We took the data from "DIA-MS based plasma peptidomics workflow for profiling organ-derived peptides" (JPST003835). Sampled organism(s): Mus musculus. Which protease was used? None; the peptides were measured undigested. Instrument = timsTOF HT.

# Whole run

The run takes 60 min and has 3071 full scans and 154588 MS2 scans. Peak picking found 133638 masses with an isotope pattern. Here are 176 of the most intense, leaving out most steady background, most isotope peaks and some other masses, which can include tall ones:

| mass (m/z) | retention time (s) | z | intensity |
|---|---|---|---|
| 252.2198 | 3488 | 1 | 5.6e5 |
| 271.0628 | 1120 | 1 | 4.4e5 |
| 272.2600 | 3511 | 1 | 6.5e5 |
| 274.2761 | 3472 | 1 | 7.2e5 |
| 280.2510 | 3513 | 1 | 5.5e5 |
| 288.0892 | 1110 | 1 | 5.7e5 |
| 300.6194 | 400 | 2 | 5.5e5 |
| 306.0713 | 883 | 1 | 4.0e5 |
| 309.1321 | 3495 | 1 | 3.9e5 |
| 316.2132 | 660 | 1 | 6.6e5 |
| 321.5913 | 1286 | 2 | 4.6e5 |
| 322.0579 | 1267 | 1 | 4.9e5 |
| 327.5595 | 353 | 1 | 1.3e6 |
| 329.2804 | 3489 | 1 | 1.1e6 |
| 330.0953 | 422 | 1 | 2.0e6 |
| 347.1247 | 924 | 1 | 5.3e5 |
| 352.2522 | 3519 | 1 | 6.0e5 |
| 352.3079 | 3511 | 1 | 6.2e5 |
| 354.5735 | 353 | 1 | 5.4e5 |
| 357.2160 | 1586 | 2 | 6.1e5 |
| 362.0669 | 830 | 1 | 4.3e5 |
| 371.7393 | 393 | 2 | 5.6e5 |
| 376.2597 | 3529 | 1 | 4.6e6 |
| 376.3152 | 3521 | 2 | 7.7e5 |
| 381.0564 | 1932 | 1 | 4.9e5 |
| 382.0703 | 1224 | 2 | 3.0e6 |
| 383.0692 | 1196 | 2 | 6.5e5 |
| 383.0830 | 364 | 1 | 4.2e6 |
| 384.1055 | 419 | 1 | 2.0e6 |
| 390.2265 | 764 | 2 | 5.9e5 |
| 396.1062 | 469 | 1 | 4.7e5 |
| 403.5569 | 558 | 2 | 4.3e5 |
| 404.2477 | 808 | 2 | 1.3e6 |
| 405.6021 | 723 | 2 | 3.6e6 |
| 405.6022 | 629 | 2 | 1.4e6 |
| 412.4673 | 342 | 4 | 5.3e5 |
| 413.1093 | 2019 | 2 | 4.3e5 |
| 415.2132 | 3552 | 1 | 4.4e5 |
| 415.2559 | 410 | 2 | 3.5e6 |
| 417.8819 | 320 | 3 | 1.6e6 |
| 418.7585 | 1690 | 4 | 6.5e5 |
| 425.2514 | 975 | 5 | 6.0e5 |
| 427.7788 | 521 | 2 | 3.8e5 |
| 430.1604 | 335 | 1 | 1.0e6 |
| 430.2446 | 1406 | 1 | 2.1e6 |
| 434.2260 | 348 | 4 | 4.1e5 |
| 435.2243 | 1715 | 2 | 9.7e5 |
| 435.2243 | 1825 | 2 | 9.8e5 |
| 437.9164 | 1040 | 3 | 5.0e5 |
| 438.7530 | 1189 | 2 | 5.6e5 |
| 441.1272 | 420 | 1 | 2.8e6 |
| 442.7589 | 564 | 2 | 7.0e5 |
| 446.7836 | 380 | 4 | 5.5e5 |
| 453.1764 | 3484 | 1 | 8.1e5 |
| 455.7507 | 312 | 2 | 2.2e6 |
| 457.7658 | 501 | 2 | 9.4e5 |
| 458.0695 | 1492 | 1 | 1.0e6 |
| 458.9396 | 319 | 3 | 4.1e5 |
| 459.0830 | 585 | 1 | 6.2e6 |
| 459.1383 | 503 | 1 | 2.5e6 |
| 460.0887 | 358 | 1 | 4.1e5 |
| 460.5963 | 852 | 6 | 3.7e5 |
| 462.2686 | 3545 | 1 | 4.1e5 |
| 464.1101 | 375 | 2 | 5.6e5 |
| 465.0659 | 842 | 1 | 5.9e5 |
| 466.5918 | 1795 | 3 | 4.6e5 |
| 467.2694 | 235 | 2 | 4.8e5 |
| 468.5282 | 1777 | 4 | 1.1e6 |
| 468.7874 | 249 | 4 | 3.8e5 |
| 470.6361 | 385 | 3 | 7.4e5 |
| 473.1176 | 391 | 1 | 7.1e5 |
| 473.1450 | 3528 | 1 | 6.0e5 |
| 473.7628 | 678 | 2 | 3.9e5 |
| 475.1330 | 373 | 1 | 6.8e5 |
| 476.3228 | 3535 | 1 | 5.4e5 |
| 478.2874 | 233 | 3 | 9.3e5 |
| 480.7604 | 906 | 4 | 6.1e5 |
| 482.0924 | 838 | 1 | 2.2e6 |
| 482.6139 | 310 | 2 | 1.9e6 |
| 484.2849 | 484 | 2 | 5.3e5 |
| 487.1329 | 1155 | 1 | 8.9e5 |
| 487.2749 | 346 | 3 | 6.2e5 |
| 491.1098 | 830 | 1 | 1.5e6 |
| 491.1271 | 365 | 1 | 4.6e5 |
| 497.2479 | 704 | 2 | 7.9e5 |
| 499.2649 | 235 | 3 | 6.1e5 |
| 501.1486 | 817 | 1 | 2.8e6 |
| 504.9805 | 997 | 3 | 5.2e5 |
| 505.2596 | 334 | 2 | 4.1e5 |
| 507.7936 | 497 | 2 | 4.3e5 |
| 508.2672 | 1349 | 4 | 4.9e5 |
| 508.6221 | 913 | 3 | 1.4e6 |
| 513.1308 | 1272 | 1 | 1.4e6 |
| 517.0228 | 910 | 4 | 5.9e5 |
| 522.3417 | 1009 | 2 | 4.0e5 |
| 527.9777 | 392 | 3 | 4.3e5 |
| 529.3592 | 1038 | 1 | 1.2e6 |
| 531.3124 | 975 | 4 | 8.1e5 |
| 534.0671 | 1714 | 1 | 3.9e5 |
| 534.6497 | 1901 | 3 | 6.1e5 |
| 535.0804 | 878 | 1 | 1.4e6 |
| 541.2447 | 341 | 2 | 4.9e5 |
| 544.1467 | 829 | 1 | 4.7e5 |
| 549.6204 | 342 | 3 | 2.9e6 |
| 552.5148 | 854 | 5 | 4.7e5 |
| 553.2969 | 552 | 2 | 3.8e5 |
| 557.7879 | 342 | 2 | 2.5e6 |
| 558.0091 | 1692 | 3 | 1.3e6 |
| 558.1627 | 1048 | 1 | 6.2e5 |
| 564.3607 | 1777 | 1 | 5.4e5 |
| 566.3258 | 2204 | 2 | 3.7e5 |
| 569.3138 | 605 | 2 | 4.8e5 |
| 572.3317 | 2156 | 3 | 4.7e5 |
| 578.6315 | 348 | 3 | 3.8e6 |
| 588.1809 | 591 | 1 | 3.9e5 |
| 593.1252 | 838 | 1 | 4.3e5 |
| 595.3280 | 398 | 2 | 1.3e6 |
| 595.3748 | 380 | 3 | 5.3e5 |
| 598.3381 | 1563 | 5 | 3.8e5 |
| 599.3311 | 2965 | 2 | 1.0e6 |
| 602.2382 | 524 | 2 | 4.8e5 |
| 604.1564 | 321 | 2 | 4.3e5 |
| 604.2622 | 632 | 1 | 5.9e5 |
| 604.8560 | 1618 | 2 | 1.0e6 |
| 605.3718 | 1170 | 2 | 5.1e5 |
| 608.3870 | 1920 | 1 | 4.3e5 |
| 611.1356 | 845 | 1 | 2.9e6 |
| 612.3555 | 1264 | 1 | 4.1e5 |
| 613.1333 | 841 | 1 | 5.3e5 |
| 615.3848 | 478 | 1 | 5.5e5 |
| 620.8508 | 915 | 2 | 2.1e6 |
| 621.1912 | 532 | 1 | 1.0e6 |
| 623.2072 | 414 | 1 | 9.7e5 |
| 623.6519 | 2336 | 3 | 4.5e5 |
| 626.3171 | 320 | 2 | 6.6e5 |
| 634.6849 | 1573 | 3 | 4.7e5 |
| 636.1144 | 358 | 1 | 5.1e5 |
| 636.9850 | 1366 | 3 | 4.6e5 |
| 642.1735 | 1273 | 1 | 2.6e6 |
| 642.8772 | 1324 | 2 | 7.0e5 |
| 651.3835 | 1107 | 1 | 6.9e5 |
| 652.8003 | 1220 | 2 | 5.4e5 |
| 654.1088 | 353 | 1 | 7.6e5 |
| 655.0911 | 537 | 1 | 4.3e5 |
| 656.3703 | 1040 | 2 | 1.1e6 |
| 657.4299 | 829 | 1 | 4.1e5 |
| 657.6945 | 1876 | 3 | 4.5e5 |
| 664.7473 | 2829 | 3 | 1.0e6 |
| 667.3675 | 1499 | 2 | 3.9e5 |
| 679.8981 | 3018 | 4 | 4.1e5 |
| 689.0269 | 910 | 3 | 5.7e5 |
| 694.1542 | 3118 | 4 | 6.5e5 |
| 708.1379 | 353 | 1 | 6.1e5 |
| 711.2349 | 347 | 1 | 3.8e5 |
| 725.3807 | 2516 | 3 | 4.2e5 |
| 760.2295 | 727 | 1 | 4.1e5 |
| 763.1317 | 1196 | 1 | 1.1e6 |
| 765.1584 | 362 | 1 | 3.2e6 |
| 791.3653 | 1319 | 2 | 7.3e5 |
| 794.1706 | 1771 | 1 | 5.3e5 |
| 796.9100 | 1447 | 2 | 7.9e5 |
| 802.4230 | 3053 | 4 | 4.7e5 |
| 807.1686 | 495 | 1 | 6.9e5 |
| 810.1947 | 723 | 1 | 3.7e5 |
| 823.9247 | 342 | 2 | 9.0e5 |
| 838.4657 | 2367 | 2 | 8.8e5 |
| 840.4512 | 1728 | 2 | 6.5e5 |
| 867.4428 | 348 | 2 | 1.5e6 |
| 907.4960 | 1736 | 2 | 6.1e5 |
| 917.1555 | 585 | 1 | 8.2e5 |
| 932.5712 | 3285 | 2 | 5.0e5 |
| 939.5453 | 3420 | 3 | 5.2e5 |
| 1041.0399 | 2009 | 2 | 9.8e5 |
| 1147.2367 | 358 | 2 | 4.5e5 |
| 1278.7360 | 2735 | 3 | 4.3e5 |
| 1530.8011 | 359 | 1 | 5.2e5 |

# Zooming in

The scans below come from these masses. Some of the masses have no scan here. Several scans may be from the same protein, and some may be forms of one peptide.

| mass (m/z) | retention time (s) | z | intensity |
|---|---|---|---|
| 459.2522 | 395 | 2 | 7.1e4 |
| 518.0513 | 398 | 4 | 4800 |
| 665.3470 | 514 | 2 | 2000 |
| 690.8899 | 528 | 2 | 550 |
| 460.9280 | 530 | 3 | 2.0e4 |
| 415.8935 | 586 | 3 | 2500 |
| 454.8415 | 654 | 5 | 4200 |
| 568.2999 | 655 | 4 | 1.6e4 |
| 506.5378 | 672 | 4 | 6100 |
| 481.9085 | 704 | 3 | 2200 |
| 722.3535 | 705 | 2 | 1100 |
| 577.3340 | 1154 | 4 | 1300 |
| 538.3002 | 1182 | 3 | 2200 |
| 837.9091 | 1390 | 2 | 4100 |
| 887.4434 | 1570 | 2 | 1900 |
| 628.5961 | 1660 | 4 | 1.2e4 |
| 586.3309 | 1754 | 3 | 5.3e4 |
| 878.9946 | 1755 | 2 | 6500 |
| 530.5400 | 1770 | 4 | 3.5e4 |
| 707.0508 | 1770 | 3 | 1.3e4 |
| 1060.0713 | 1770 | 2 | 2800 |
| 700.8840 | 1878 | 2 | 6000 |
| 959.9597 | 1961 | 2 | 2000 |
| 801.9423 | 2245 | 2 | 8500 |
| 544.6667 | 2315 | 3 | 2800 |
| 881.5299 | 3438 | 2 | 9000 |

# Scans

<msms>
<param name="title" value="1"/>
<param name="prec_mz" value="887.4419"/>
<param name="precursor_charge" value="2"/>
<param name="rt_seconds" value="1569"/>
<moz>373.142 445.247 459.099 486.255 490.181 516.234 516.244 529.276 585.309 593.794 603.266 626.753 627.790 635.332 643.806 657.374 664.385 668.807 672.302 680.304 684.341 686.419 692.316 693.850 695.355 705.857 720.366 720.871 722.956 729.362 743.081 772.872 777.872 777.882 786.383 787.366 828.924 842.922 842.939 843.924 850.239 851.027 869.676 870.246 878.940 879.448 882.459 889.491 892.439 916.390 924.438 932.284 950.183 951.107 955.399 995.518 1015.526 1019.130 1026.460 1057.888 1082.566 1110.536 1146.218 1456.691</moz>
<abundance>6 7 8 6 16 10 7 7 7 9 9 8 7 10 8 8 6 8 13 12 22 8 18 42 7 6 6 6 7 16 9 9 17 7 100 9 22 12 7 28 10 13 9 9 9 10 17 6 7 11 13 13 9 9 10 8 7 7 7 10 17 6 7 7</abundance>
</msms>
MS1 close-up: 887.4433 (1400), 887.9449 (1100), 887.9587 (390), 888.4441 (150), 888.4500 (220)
Candidates, best first:
1. VLEDAKPESISDTADLA: fairly confident
Source protein: Lon protease homolog 2, peroxisomal (Lonp2, Q9DBN5)
Matched peaks:
786.383: b15++
684.341: b13-H2O++
692.316: y7
882.459: b8
1082.566: b10
777.872: b15-NH3++
842.922: b16++
879.448: prec-NH3++ iso1
878.940: prec-NH3++
585.309: b11++
1456.691: b14
892.439: y9

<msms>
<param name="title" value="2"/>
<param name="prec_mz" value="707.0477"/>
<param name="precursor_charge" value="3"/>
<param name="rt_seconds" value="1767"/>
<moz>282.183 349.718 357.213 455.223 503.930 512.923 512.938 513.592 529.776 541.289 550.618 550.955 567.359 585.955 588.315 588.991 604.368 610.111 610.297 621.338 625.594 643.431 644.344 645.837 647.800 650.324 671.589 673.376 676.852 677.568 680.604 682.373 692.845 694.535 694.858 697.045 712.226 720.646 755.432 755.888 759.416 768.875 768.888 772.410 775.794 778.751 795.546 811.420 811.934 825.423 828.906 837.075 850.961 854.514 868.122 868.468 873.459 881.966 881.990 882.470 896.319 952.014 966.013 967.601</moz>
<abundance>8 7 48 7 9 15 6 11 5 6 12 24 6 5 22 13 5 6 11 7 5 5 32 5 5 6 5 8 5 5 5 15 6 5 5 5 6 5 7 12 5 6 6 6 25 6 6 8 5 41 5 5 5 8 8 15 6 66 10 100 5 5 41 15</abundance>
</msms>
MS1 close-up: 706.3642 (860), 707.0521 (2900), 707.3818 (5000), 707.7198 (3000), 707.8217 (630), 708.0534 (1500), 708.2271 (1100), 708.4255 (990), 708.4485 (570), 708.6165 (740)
Candidates, best first:
1. [Acetyl]-SSKQHYVKLNDGHLIPALG: fairly confident
Source protein: Aldo-keto reductase family 1, member C12 (Akr1c12, Q91X42)
Matched peaks:
882.470: b15++ iso1
881.966: b15++
357.213: y4
825.423: b14++
966.013: b17++
610.297: b5
282.183: IPA internal
755.432: y14++
455.223: b4-H2O
873.459: b15-NH3++
768.875: b13++
952.014: y17++

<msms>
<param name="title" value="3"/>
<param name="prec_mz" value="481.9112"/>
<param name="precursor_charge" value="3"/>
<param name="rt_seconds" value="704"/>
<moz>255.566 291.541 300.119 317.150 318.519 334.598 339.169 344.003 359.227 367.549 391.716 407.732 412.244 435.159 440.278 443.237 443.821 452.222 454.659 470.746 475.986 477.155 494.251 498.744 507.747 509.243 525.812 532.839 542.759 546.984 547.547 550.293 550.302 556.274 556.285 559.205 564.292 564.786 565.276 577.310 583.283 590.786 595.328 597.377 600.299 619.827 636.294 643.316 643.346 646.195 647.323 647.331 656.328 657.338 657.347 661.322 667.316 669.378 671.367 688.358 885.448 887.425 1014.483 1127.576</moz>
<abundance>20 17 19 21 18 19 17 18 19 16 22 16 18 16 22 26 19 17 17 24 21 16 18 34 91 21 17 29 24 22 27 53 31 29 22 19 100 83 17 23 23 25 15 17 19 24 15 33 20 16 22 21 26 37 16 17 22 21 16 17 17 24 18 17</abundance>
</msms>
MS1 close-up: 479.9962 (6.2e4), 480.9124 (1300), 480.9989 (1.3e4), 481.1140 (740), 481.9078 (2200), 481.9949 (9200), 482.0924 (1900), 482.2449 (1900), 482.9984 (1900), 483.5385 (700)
Candidates, best first:
1. RNEKDLEEIPSN: fairly confident
Source protein: Lon protease homolog 2, peroxisomal (Lonp2, Q9DBN5)
Matched peaks:
564.292: b9++
507.747: b8++
498.744: b8-H2O++
643.316: b5
656.328: b11++
647.323: b11-H2O++
317.150: y3
300.119: y3-NH3
1014.483: b8
1127.576: b9
885.448: b7

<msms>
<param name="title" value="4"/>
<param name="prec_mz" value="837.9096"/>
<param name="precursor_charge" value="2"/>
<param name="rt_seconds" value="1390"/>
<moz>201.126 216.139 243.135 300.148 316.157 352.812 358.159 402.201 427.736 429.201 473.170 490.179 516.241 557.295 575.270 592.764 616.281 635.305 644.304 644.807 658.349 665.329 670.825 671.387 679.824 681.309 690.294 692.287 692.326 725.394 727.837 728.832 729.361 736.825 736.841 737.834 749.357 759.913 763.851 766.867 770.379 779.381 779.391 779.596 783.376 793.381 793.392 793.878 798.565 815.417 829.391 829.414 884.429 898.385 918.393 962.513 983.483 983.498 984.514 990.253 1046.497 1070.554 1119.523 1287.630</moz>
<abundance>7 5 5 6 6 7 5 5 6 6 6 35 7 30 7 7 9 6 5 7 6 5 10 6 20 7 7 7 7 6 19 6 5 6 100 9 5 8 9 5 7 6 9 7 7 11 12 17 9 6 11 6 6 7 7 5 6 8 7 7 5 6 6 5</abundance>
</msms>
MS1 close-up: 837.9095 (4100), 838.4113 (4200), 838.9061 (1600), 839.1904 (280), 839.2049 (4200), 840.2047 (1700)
Against scan 1, this peptide measures about 99.06 Da lighter. Shifted by that mass, divided by the ion's charge: scan 1's b10 to 983.498 (b9 here), b15++ to 736.841 (b14++ here), b16++ to 793.381 (b15++ here).
Candidates, best first:
1. LEDAKPESISDTADLA: confident
Source protein: Lon protease homolog 2, peroxisomal (Lonp2, Q9DBN5)
Matched peaks:
736.841: b14++
557.295: b5
727.837: b14-H2O++
793.878: b15++ iso1
793.381: b15++
829.391: prec-NH3++
670.825: b13-NH3++
983.498: b9
783.376: b7
1070.554: b10
635.305: b12-NH3++
429.201: b4
358.159: b3
243.135: b2

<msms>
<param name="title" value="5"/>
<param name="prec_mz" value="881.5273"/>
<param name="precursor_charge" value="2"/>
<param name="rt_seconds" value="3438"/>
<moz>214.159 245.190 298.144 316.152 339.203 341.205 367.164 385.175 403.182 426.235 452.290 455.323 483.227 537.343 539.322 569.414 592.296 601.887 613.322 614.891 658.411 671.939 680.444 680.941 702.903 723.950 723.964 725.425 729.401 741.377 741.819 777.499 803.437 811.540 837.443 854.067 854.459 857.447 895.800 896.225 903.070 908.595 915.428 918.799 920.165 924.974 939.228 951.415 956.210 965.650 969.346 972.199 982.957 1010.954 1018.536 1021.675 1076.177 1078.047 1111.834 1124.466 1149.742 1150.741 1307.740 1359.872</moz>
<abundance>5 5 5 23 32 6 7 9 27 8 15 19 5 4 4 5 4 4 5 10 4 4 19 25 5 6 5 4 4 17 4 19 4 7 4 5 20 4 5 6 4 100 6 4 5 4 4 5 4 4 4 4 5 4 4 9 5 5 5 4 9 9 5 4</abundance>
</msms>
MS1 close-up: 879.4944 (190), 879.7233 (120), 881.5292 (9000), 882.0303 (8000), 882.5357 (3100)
Candidates, best first:
1. [Acetyl]-SSVSPIQIPSRLPLLL: confident
Source protein: Lon protease homolog 2, peroxisomal (Lonp2, Q9DBN5)
Matched peaks:
908.595: y8
339.203: PIQ internal
403.182: b4
680.941: y12++ iso1
316.152: b3
854.459: b8
680.444: y12++
455.323: y4
741.377: b7
452.290: PIQI internal
1150.741: y10 iso1
385.175: b4-H2O
1021.675: y9
1149.742: y10
426.235: SPIQ internal
811.540: y7
723.950: y13++
702.903: b13++
613.322: b6
1307.740: b12
245.190: y2
298.144: b3-H2O
671.939: y12-NH3++
1359.872: y12
837.443: b8-NH3

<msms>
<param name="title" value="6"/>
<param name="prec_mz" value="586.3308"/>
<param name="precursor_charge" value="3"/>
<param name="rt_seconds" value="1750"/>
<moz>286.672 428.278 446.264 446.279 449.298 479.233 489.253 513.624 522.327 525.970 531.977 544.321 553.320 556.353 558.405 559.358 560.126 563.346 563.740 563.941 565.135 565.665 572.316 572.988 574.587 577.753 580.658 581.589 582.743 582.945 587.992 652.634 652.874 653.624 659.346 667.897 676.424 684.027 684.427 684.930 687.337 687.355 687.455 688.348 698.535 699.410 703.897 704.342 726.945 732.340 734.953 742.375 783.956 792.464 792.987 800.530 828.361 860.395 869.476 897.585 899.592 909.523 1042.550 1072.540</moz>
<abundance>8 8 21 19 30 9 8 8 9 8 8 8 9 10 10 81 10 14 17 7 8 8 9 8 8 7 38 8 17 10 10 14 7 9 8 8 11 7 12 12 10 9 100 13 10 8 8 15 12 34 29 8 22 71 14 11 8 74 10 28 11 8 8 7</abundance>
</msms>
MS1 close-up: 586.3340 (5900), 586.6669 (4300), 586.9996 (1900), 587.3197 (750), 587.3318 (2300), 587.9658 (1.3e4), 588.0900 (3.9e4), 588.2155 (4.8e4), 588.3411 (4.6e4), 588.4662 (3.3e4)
Candidates, best first:
1. [Acetyl]-MDTSRVQPIKLARVT: confident
Source protein: Small ribosomal subunit protein eS28 (Rps28, P62858)
Matched peaks:
687.455: y6
559.358: y5
860.395: b7
792.464: y14++
580.658: prec-NH3+++
732.340: b6
449.298: y8++
734.953: y13++
897.585: y8
783.956: y14-NH3++
446.279: y4
704.342: a6
684.427: y12++
684.930: y12++ iso1
800.530: y7
479.233: b8++

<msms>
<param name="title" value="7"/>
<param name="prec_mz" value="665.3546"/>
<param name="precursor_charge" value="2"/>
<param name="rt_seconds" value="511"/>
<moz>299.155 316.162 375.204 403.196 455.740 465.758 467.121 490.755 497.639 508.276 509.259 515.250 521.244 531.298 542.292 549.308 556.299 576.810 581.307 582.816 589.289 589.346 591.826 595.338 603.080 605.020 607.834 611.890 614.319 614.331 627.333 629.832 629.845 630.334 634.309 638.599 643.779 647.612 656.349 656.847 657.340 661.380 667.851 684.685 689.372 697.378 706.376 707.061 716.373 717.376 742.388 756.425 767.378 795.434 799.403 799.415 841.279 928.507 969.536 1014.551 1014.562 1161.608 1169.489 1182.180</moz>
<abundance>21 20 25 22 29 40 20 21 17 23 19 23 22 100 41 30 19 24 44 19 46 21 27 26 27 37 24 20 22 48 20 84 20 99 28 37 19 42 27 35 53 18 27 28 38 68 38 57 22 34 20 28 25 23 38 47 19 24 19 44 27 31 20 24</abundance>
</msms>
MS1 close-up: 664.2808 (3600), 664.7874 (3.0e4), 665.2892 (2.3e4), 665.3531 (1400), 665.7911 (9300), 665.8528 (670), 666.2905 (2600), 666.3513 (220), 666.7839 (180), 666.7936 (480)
Candidates, best first:
1. APFSKGQPRGGVE: confident
Source protein: Arginase-1 (Arg1, Q61176)
Matched peaks:
531.298: b5
630.334: y12++ iso1
629.832: y12++
614.331: y6
1014.551: y10
581.307: y11++
542.292: b11++
799.403: y8
656.847: prec-NH3++
1161.608: y11
455.740: y9-NH3++
656.349: prec-H2O++
591.826: b12++
375.204: a4
795.434: b8-H2O
716.373: b7
403.196: b4
299.155: y6-NH3++
316.162: b3
742.388: y7
582.816: b12-H2O++
969.536: b9

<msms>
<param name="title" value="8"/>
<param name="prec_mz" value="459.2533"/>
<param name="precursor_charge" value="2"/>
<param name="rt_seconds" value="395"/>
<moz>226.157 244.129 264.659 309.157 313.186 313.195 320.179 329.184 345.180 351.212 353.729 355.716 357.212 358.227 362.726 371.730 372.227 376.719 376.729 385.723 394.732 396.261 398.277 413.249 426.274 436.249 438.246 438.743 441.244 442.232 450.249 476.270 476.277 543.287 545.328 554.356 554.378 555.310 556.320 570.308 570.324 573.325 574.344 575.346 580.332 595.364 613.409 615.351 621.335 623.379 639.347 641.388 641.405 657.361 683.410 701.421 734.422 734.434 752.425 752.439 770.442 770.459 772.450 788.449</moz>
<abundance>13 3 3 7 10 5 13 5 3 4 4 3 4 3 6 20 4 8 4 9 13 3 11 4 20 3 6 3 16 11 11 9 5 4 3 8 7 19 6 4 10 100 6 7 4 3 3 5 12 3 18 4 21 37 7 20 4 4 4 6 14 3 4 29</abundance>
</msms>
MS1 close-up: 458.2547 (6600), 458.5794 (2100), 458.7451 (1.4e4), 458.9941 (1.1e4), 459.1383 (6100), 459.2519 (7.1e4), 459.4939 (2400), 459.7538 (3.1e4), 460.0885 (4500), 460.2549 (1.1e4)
Candidates, best first:
1. [Acetyl]-SSKPKSLE: confident
Source protein: Arginase-1 (Arg1, Q61176)
Matched peaks:
573.325: y5
657.361: b6
788.449: y7
701.421: y6
426.274: PKSL internal
555.310: y5-H2O
639.347: b6-H2O
770.442: b7
226.157: KP internal
394.732: y7++
320.179: b6-H2O++
450.249: prec-H2O++
442.232: b4
570.324: b5
313.186: SKP internal
385.723: b7++
476.270: y4
376.719: b7-H2O++
683.410: y6-H2O
329.184: b6++
351.212: y6++
752.425: b7-H2O
345.180: b3

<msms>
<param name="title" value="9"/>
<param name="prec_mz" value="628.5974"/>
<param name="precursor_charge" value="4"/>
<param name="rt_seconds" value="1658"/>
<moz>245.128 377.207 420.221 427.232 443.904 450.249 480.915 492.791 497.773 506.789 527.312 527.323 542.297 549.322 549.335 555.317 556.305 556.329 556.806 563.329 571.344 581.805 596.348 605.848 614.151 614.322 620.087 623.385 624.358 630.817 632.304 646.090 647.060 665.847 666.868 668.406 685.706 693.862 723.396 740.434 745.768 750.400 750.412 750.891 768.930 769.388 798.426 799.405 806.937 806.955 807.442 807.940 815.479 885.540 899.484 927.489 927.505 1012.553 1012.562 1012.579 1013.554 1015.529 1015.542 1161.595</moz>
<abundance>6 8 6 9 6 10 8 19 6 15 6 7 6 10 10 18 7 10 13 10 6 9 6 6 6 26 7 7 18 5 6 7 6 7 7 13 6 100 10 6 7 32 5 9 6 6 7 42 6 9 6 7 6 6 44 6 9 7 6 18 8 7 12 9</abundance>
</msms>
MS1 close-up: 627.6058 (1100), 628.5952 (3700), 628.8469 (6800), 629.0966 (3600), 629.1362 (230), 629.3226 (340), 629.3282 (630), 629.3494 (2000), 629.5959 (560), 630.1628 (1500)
Relative to scan 7, the neutral mass is about 1181.67 Da heavier. Shared peaks include scan 7's y6, y8 and y11.
Candidates, best first:
1. [Acetyl]-SSKPKSLEIIGAPFSKGQPRGGVE: fairly confident
Source protein: Arginase-1 (Arg1, Q61176)
Matched peaks:
693.862: y14++
899.484: b8
799.405: y8
750.400: y15++
614.322: y6
555.317: PKSLE internal
506.789: b9++
450.249: b8++
563.329: b10++
1161.595: y11
927.505: y9
377.207: b7-NH3++
807.940: y16++ iso2
666.868: b13-H2O++
798.426: y16-NH3++
443.904: y13+++
245.128: PF internal
497.773: b9-H2O++
807.442: y16++ iso1
1012.562: b9
420.221: y12+++
806.937: y16++

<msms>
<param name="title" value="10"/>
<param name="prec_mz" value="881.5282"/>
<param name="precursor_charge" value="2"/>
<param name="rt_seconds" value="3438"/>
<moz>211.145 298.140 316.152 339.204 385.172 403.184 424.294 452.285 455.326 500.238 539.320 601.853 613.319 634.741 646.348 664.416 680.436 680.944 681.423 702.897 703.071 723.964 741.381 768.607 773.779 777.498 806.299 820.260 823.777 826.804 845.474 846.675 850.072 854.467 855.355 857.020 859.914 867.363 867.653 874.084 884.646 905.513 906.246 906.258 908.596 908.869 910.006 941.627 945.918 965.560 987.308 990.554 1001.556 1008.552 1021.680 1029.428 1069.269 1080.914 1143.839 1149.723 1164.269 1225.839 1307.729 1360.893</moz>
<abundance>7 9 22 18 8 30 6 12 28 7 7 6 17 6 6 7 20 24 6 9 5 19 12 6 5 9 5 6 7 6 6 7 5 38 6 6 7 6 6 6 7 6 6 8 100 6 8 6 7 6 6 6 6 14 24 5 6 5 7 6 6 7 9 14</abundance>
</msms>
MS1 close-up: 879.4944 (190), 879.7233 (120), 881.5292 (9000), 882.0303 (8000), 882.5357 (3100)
Same precursor as scan 5 and at about the same time. The peaks in common include that scan's b12, b13++, y4, y8, y9, y10, y12++ and y13++.
Candidates, best first:
1. [Acetyl]-SSVSPIQIPSRLPLLL: confident
Source protein: Lon protease homolog 2, peroxisomal (Lonp2, Q9DBN5)
Matched peaks:
908.596: y8
854.467: b8
403.184: b4
455.326: y4
1021.680: y9
680.944: y12++ iso1
316.152: b3
680.436: y12++
723.964: y13++
339.204: PIQ internal
613.319: b6
452.285: PIQI internal
741.381: b7
702.897: b13++
1307.729: b12
298.140: b3-H2O
385.172: b4-H2O
500.238: b5
211.145: PI internal
664.416: PSRLPL internal
1149.723: y10

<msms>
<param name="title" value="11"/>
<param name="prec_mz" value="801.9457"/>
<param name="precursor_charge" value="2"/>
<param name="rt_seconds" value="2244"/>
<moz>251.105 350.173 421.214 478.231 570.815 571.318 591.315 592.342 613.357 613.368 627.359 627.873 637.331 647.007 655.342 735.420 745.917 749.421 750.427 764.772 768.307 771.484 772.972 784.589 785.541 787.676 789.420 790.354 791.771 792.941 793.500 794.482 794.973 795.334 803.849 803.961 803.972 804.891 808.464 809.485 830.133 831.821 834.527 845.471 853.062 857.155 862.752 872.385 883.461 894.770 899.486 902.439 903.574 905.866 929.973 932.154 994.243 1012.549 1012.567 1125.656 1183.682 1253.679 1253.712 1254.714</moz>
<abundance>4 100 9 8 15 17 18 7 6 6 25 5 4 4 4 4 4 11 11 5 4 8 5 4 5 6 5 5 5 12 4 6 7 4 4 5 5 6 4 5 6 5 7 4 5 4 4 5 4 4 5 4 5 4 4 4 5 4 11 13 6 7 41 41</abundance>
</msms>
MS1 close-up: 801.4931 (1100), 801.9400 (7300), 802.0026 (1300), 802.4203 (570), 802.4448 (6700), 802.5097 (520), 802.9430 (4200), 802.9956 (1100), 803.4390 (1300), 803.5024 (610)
Candidates, best first:
1. [Acetyl]-SSKPKSLEIIGAPFS: fairly confident
Source protein: Arginase-1 (Arg1, Q61176)
Matched peaks:
350.173: y3
1254.714: b12 iso1
1253.712: b12
627.359: b12++
591.315: y6
1125.656: b10
792.941: prec-H2O++
749.421: b14++
1012.567: b9
478.231: y5
899.486: b8

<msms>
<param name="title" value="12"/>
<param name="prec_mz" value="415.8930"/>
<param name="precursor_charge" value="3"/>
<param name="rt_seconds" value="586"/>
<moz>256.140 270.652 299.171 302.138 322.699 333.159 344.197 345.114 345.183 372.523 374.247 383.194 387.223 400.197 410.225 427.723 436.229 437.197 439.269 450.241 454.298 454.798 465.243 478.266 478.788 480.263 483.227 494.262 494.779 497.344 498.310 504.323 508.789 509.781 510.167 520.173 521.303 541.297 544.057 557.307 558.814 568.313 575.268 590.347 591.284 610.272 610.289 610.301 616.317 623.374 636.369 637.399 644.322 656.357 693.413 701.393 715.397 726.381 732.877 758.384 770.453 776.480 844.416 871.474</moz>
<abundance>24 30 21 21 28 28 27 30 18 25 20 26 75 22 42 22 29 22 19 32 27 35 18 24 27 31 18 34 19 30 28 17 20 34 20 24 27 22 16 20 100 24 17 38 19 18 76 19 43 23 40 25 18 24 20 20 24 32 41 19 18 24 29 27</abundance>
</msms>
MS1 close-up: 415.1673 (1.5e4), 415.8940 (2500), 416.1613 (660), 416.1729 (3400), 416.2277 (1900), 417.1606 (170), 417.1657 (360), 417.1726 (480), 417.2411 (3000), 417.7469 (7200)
Candidates, best first:
1. [Acetyl]-SSKQHYVKLN: fairly confident
Source protein: Aldo-keto reductase family 1, member C12 (Akr1c12, Q91X42)
Matched peaks:
558.814: y9++
610.289: b5
387.223: y6++
636.369: y5
557.307: b9++
345.183: b3

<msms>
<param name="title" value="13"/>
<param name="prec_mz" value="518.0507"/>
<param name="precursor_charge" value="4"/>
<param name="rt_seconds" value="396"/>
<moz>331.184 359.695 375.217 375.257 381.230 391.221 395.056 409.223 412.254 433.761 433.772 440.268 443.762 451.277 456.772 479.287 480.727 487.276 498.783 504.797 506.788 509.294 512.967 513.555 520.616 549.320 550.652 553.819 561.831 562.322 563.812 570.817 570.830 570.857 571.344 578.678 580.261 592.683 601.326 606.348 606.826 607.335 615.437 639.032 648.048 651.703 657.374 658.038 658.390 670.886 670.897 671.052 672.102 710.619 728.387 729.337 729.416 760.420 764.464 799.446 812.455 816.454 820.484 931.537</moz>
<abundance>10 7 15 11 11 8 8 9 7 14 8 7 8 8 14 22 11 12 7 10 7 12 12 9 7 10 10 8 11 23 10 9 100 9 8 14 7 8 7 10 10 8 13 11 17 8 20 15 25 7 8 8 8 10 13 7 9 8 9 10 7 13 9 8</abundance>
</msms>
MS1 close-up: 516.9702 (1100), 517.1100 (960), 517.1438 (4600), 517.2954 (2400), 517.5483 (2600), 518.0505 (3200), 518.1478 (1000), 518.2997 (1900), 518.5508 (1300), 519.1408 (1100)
Candidates, best first:
1. VGHHLGKSIPADNQIKARK: confident
Source protein: NAD(P)H dehydrogenase [quinone] 1 (Nqo1, Q64669)
Matched peaks:
570.830: y10++
562.322: y10-NH3++
657.374: y18+++
615.437: y5
816.454: b8
509.294: y14+++
561.831: y10-H2O++
606.826: b12++
504.797: b10-H2O++
549.320: b11++
729.416: b7
513.555: prec-H2O++++
592.683: y16+++
670.886: y12++
601.326: b6

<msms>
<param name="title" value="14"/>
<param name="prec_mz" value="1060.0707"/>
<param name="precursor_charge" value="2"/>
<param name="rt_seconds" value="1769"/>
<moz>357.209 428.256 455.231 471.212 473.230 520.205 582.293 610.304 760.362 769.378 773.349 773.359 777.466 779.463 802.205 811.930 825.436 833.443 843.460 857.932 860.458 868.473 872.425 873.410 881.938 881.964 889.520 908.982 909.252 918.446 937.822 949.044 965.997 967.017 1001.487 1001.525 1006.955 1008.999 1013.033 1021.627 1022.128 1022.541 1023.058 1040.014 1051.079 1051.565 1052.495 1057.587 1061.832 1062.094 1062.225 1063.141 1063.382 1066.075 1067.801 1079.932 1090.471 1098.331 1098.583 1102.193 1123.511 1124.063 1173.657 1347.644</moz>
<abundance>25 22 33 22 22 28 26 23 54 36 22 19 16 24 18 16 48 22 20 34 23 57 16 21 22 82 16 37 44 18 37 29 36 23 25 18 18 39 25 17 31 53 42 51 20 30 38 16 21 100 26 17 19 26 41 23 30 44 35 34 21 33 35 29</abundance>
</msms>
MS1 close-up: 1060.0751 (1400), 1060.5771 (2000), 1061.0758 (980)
Same neutral mass as scan 2, at another charge and at about the same time. Recurring here: scan 2's b5, b14++, b15++, b17++ and y4.
Candidates, best first:
1. [Acetyl]-SSKQHYVKLNDGHLIPALG: confident
Source protein: Aldo-keto reductase family 1, member C12 (Akr1c12, Q91X42)
Matched peaks:
881.964: b15++
760.362: b13-NH3++
1022.541: b18++
825.436: b14++
965.997: b17++
455.231: b4-H2O
1051.565: prec-NH3++
357.209: y4
610.304: b5
473.230: b4
1051.079: prec-H2O++
773.359: b6
872.425: b7
777.466: y8

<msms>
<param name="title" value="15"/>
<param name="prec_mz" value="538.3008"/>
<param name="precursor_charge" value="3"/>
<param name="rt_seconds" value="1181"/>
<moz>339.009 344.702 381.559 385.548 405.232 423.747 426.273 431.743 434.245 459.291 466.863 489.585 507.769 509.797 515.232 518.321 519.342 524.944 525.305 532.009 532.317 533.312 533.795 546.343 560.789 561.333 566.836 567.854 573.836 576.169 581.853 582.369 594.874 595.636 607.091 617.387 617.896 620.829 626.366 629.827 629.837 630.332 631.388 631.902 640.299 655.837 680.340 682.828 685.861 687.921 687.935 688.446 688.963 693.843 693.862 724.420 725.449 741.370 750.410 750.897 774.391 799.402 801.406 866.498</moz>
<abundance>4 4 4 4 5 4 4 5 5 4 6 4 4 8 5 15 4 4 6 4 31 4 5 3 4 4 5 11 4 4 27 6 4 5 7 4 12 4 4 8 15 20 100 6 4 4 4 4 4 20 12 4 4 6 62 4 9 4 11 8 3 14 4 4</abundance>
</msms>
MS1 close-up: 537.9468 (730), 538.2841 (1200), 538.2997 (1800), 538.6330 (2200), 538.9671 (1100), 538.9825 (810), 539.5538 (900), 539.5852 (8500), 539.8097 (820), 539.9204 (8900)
Compared with scan 9, the neutral mass is about 898.48 Da lighter. The peaks in common include scan 9's y8, y14++ and y15++.
Candidates, best first:
1. IIGAPFSKGQPRGGVE: fairly confident
Source protein: Arginase-1 (Arg1, Q61176)
Matched peaks:
693.862: y14++
799.402: y8
750.410: y15++
629.827: y12++
724.420: b15-H2O++
507.769: y10++
620.829: y12-H2O++

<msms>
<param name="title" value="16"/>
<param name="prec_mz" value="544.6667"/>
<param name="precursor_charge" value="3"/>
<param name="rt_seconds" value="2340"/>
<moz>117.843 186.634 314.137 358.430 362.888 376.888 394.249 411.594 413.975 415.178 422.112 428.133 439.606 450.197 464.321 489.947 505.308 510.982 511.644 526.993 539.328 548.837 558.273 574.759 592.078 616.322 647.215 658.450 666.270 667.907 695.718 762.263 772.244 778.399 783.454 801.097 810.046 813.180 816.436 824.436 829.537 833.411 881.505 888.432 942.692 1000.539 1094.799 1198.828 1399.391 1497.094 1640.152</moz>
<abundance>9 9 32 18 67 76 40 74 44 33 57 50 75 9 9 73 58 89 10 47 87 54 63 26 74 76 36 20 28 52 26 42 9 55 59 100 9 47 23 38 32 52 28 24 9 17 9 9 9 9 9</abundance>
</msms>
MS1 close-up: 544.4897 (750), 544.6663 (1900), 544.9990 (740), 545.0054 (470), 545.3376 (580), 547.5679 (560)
Candidates, best first: not identified

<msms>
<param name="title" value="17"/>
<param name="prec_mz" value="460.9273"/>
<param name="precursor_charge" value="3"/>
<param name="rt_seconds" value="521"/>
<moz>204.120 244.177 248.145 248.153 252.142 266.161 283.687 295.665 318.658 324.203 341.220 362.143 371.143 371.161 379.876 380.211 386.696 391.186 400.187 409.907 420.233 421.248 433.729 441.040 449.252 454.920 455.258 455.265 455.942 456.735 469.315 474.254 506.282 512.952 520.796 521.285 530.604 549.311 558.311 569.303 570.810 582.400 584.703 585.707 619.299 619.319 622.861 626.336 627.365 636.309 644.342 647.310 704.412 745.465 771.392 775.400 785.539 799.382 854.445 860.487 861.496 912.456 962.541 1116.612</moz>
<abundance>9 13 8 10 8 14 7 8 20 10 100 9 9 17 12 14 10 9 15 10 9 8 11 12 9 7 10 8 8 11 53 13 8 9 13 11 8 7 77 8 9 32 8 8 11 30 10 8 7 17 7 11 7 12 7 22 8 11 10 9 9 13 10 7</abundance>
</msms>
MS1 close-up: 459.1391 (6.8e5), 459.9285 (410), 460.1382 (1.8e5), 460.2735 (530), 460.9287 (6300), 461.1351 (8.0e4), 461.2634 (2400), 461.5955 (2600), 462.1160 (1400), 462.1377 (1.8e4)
Candidates, best first:
1. HKPGTDYLKPPK: confident
Source protein: Arginase-1 (Arg1, Q61176)
Matched peaks:
341.220: y3
558.311: y10++
469.315: y4
582.400: y5
318.658: b6++
636.309: b6
400.187: b7++
266.161: b2
912.456: b8
745.465: y6
647.310: PGTDYL internal
456.735: b8++
521.285: b5
799.382: b7
248.153: b2-H2O
455.258: prec-NH3+++
861.496: y7 iso1
391.186: b7-H2O++
860.487: y7
420.233: b4
252.142: b5-H2O++
569.303: b10++
549.311: y10-H2O++
454.920: prec-H2O+++

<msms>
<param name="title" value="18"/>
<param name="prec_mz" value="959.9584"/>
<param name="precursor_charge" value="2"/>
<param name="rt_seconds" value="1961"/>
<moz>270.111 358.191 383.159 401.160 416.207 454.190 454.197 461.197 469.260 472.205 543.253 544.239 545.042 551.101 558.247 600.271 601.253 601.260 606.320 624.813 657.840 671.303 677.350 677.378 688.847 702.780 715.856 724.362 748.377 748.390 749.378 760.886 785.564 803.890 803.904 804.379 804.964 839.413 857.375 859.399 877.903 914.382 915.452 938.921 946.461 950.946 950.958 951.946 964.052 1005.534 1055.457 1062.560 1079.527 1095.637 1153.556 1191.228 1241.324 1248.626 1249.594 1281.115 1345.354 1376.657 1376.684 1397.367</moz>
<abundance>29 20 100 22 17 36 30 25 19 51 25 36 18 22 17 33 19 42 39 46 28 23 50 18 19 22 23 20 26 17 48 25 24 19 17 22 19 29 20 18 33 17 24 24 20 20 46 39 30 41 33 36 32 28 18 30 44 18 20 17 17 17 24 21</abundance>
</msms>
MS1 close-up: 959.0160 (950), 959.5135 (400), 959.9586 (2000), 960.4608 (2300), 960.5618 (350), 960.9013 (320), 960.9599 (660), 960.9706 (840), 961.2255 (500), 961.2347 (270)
Candidates, best first:
1. [Acetyl]-AEASAAGADAGSAVAAHRFF: confident
Source protein: E3 ubiquitin-protein ligase RNF115 (Rnf115, Q9D0C1)
Matched peaks:
383.159: b4-H2O
472.205: b5
677.350: y5
624.813: y12++
1005.534: y9
606.320: y4
454.190: b5-H2O
1062.560: y10
600.271: b7
543.253: b6
715.856: y15-NH3++
671.303: b8
401.160: b4
857.375: b10
950.946: prec-H2O++
724.362: y15++
469.260: y3
803.890: b18++
688.847: y14++
1248.626: y12
748.390: y6
1376.657: y14
914.382: b11

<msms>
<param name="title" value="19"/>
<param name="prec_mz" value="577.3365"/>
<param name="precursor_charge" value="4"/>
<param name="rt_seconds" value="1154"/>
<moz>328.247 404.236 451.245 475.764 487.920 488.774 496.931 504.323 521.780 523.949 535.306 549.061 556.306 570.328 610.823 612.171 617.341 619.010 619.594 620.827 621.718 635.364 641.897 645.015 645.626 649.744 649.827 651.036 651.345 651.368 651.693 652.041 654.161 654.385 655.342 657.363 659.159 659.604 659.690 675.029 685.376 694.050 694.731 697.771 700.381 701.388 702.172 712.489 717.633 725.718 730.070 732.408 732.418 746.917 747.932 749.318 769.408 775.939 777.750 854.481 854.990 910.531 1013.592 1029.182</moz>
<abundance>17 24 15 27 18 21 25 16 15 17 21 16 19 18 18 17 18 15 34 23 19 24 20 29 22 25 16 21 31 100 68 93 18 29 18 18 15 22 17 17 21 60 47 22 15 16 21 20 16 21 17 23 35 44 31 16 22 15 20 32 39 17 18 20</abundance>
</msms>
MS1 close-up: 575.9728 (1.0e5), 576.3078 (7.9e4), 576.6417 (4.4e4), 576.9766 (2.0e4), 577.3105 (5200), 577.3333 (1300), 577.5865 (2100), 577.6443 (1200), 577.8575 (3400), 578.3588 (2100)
Candidates, best first:
1. IIGAPFSKGQPRGGVEKGPAALR: fairly confident
Source protein: Arginase-1 (Arg1, Q61176)
Matched peaks:
651.368: y19+++
694.050: y21+++
746.917: y15++
854.990: y17++ iso1
854.481: y17++
654.385: y13++
404.236: y12+++
549.061: y22++++
619.010: y18+++

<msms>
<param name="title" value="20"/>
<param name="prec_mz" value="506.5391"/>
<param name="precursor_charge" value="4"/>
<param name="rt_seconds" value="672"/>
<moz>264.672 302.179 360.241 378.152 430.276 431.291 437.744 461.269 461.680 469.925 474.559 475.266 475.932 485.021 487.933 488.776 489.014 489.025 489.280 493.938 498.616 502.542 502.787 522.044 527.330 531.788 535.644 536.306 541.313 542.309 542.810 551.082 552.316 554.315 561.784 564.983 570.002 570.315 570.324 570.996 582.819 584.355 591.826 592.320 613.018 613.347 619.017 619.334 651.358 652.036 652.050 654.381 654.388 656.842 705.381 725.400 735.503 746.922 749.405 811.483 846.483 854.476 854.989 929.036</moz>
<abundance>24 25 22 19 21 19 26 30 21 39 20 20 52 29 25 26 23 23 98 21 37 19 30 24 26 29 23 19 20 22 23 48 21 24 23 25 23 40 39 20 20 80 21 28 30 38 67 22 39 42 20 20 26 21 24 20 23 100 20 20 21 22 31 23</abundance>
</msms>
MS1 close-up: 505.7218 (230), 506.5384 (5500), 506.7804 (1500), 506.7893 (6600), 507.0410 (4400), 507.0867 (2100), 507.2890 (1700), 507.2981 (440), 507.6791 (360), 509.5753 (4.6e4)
Relative to scan 19, this peptide measures about 283.19 Da lighter. Shared peaks include that scan's y13++, y15++, y17++, y18+++ and y19+++.
Candidates, best first:
1. APFSKGQPRGGVEKGPAALR: fairly confident
Source protein: Arginase-1 (Arg1, Q61176)
Matched peaks:
746.922: y15++
584.355: y6
619.017: y18+++
651.358: y19+++
488.776: y19++++
527.330: y5
489.025: y19++++ iso1
570.002: y17+++
854.476: y17++
430.276: y4
591.826: b12++
582.819: b12-H2O++
654.381: y13++

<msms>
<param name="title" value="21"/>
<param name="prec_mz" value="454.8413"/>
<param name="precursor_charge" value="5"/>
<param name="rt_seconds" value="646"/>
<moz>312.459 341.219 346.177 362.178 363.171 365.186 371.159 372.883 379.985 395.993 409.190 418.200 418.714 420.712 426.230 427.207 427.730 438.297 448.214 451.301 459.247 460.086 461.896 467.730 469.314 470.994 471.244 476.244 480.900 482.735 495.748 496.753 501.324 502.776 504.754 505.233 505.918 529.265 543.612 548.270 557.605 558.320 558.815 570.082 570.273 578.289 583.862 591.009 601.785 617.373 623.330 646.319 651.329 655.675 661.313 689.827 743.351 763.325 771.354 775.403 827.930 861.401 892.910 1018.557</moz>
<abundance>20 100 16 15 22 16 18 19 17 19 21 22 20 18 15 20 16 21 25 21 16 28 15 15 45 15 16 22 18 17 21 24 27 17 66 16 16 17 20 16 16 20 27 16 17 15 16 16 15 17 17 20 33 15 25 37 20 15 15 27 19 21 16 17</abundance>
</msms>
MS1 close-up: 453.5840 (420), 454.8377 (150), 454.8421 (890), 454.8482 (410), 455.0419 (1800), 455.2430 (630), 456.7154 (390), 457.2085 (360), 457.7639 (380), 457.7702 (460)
Candidates, best first:
1. FGTQREGNHKPGTDYLKPPK: fairly confident
Source protein: Arginase-1 (Arg1, Q61176)
Matched peaks:
341.219: y3
469.314: y4
451.301: y4-H2O
646.319: b12-H2O++
1018.557: y9
505.233: b9-H2O++
892.910: b16-NH3++
655.675: y17+++
578.289: b10++

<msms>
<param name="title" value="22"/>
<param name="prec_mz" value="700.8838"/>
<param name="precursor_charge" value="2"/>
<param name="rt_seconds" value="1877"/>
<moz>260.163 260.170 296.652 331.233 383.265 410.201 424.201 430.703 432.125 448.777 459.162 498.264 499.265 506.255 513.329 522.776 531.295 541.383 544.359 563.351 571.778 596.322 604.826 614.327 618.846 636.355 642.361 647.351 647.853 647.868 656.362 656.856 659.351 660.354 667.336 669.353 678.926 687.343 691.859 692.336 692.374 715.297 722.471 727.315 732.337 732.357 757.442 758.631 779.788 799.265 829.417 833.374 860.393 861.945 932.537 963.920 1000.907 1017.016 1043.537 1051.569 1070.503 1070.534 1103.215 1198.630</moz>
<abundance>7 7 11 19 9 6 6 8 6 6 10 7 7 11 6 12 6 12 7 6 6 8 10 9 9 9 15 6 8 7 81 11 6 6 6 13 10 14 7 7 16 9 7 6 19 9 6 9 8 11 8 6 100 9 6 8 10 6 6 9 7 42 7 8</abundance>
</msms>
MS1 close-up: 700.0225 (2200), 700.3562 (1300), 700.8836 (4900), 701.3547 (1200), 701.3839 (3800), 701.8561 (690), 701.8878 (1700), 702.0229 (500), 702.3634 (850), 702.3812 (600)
Relative to scan 6, this peptide measures about 356.22 Da lighter. Shared peaks include scan 6's b6 and b7. Shifted by that mass: that scan's y6 to 331.233 (y3 here).
Candidates, best first:
1. [Acetyl]-MDTSRVQPIKLA: fairly confident
Source protein: Small ribosomal subunit protein eS28 (Rps28, P62858)
Matched peaks:
860.393: b7
656.362: b11++
1070.534: b9
732.337: b6
331.233: y3
692.374: prec-NH3++
459.162: b4-H2O
430.703: b7++
1198.630: b10
647.853: b11-NH3++
647.351: b11-H2O++

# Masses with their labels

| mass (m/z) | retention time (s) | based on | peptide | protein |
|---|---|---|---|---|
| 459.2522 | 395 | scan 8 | [Acetyl]-SSKPKSLE | Arg1 |
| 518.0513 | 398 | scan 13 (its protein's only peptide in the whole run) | VGHHLGKSIPADNQIKARK | Nqo1 (rests on one peptide) |
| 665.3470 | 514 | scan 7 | APFSKGQPRGGVE | Arg1 |
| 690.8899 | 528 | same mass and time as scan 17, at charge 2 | HKPGTDYLKPPK | Arg1 |
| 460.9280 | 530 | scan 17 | HKPGTDYLKPPK | Arg1 |
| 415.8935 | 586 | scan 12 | [Acetyl]-SSKQHYVKLN | Akr1c12 |
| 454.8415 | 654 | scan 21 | FGTQREGNHKPGTDYLKPPK | Arg1 |
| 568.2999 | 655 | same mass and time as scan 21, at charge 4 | FGTQREGNHKPGTDYLKPPK | Arg1 |
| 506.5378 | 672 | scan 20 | APFSKGQPRGGVEKGPAALR | Arg1 |
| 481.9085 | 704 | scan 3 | RNEKDLEEIPSN | Lonp2 |
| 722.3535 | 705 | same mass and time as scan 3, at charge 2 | RNEKDLEEIPSN | Lonp2 |
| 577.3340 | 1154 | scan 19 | IIGAPFSKGQPRGGVEKGPAALR | Arg1 |
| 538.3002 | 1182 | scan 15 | IIGAPFSKGQPRGGVE | Arg1 |
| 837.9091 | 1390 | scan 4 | LEDAKPESISDTADLA | Lonp2 |
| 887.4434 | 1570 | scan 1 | VLEDAKPESISDTADLA | Lonp2 |
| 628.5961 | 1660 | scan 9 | [Acetyl]-SSKPKSLEIIGAPFSKGQPRGGVE | Arg1 |
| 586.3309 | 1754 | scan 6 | [Acetyl]-MDTSRVQPIKLARVT | Rps28 |
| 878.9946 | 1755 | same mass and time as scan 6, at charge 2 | [Acetyl]-MDTSRVQPIKLARVT | Rps28 |
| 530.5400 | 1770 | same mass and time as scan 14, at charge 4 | [Acetyl]-SSKQHYVKLNDGHLIPALG | Akr1c12 |
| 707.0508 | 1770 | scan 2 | [Acetyl]-SSKQHYVKLNDGHLIPALG | Akr1c12 |
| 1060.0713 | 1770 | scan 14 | [Acetyl]-SSKQHYVKLNDGHLIPALG | Akr1c12 |
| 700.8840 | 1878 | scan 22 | [Acetyl]-MDTSRVQPIKLA | Rps28 |
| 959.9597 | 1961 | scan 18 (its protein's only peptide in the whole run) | [Acetyl]-AEASAAGADAGSAVAAHRFF | Rnf115 (rests on one peptide) |
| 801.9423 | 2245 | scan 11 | [Acetyl]-SSKPKSLEIIGAPFS | Arg1 |
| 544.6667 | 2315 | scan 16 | unassigned | - |
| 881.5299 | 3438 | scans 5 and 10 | [Acetyl]-SSVSPIQIPSRLPLLL | Lonp2 |

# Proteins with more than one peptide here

- Scans 1, 3, 4, 5 and 10: 4 peptides of Lon protease homolog 2, peroxisomal (Lonp2, Q9DBN5). These scans cover residues 2-17, 604-620 and 803-814 of its 852 residues.
- Scans 2, 12 and 14: 2 peptides of Aldo-keto reductase family 1, member C12 (Akr1c12, Q91X42). These scans cover residues 2-20 of its 323 residues.
- Scans 6 and 22: 2 peptides of Small ribosomal subunit protein eS28 (Rps28, P62858). These scans cover residues 1-15 of its 69 residues.
- Scans 7, 8, 9, 11, 15, 17, 19, 20 and 21: 9 peptides of Arginase-1 (Arg1, Q61176). These scans cover residues 2-32 and 304-323 of its 323 residues.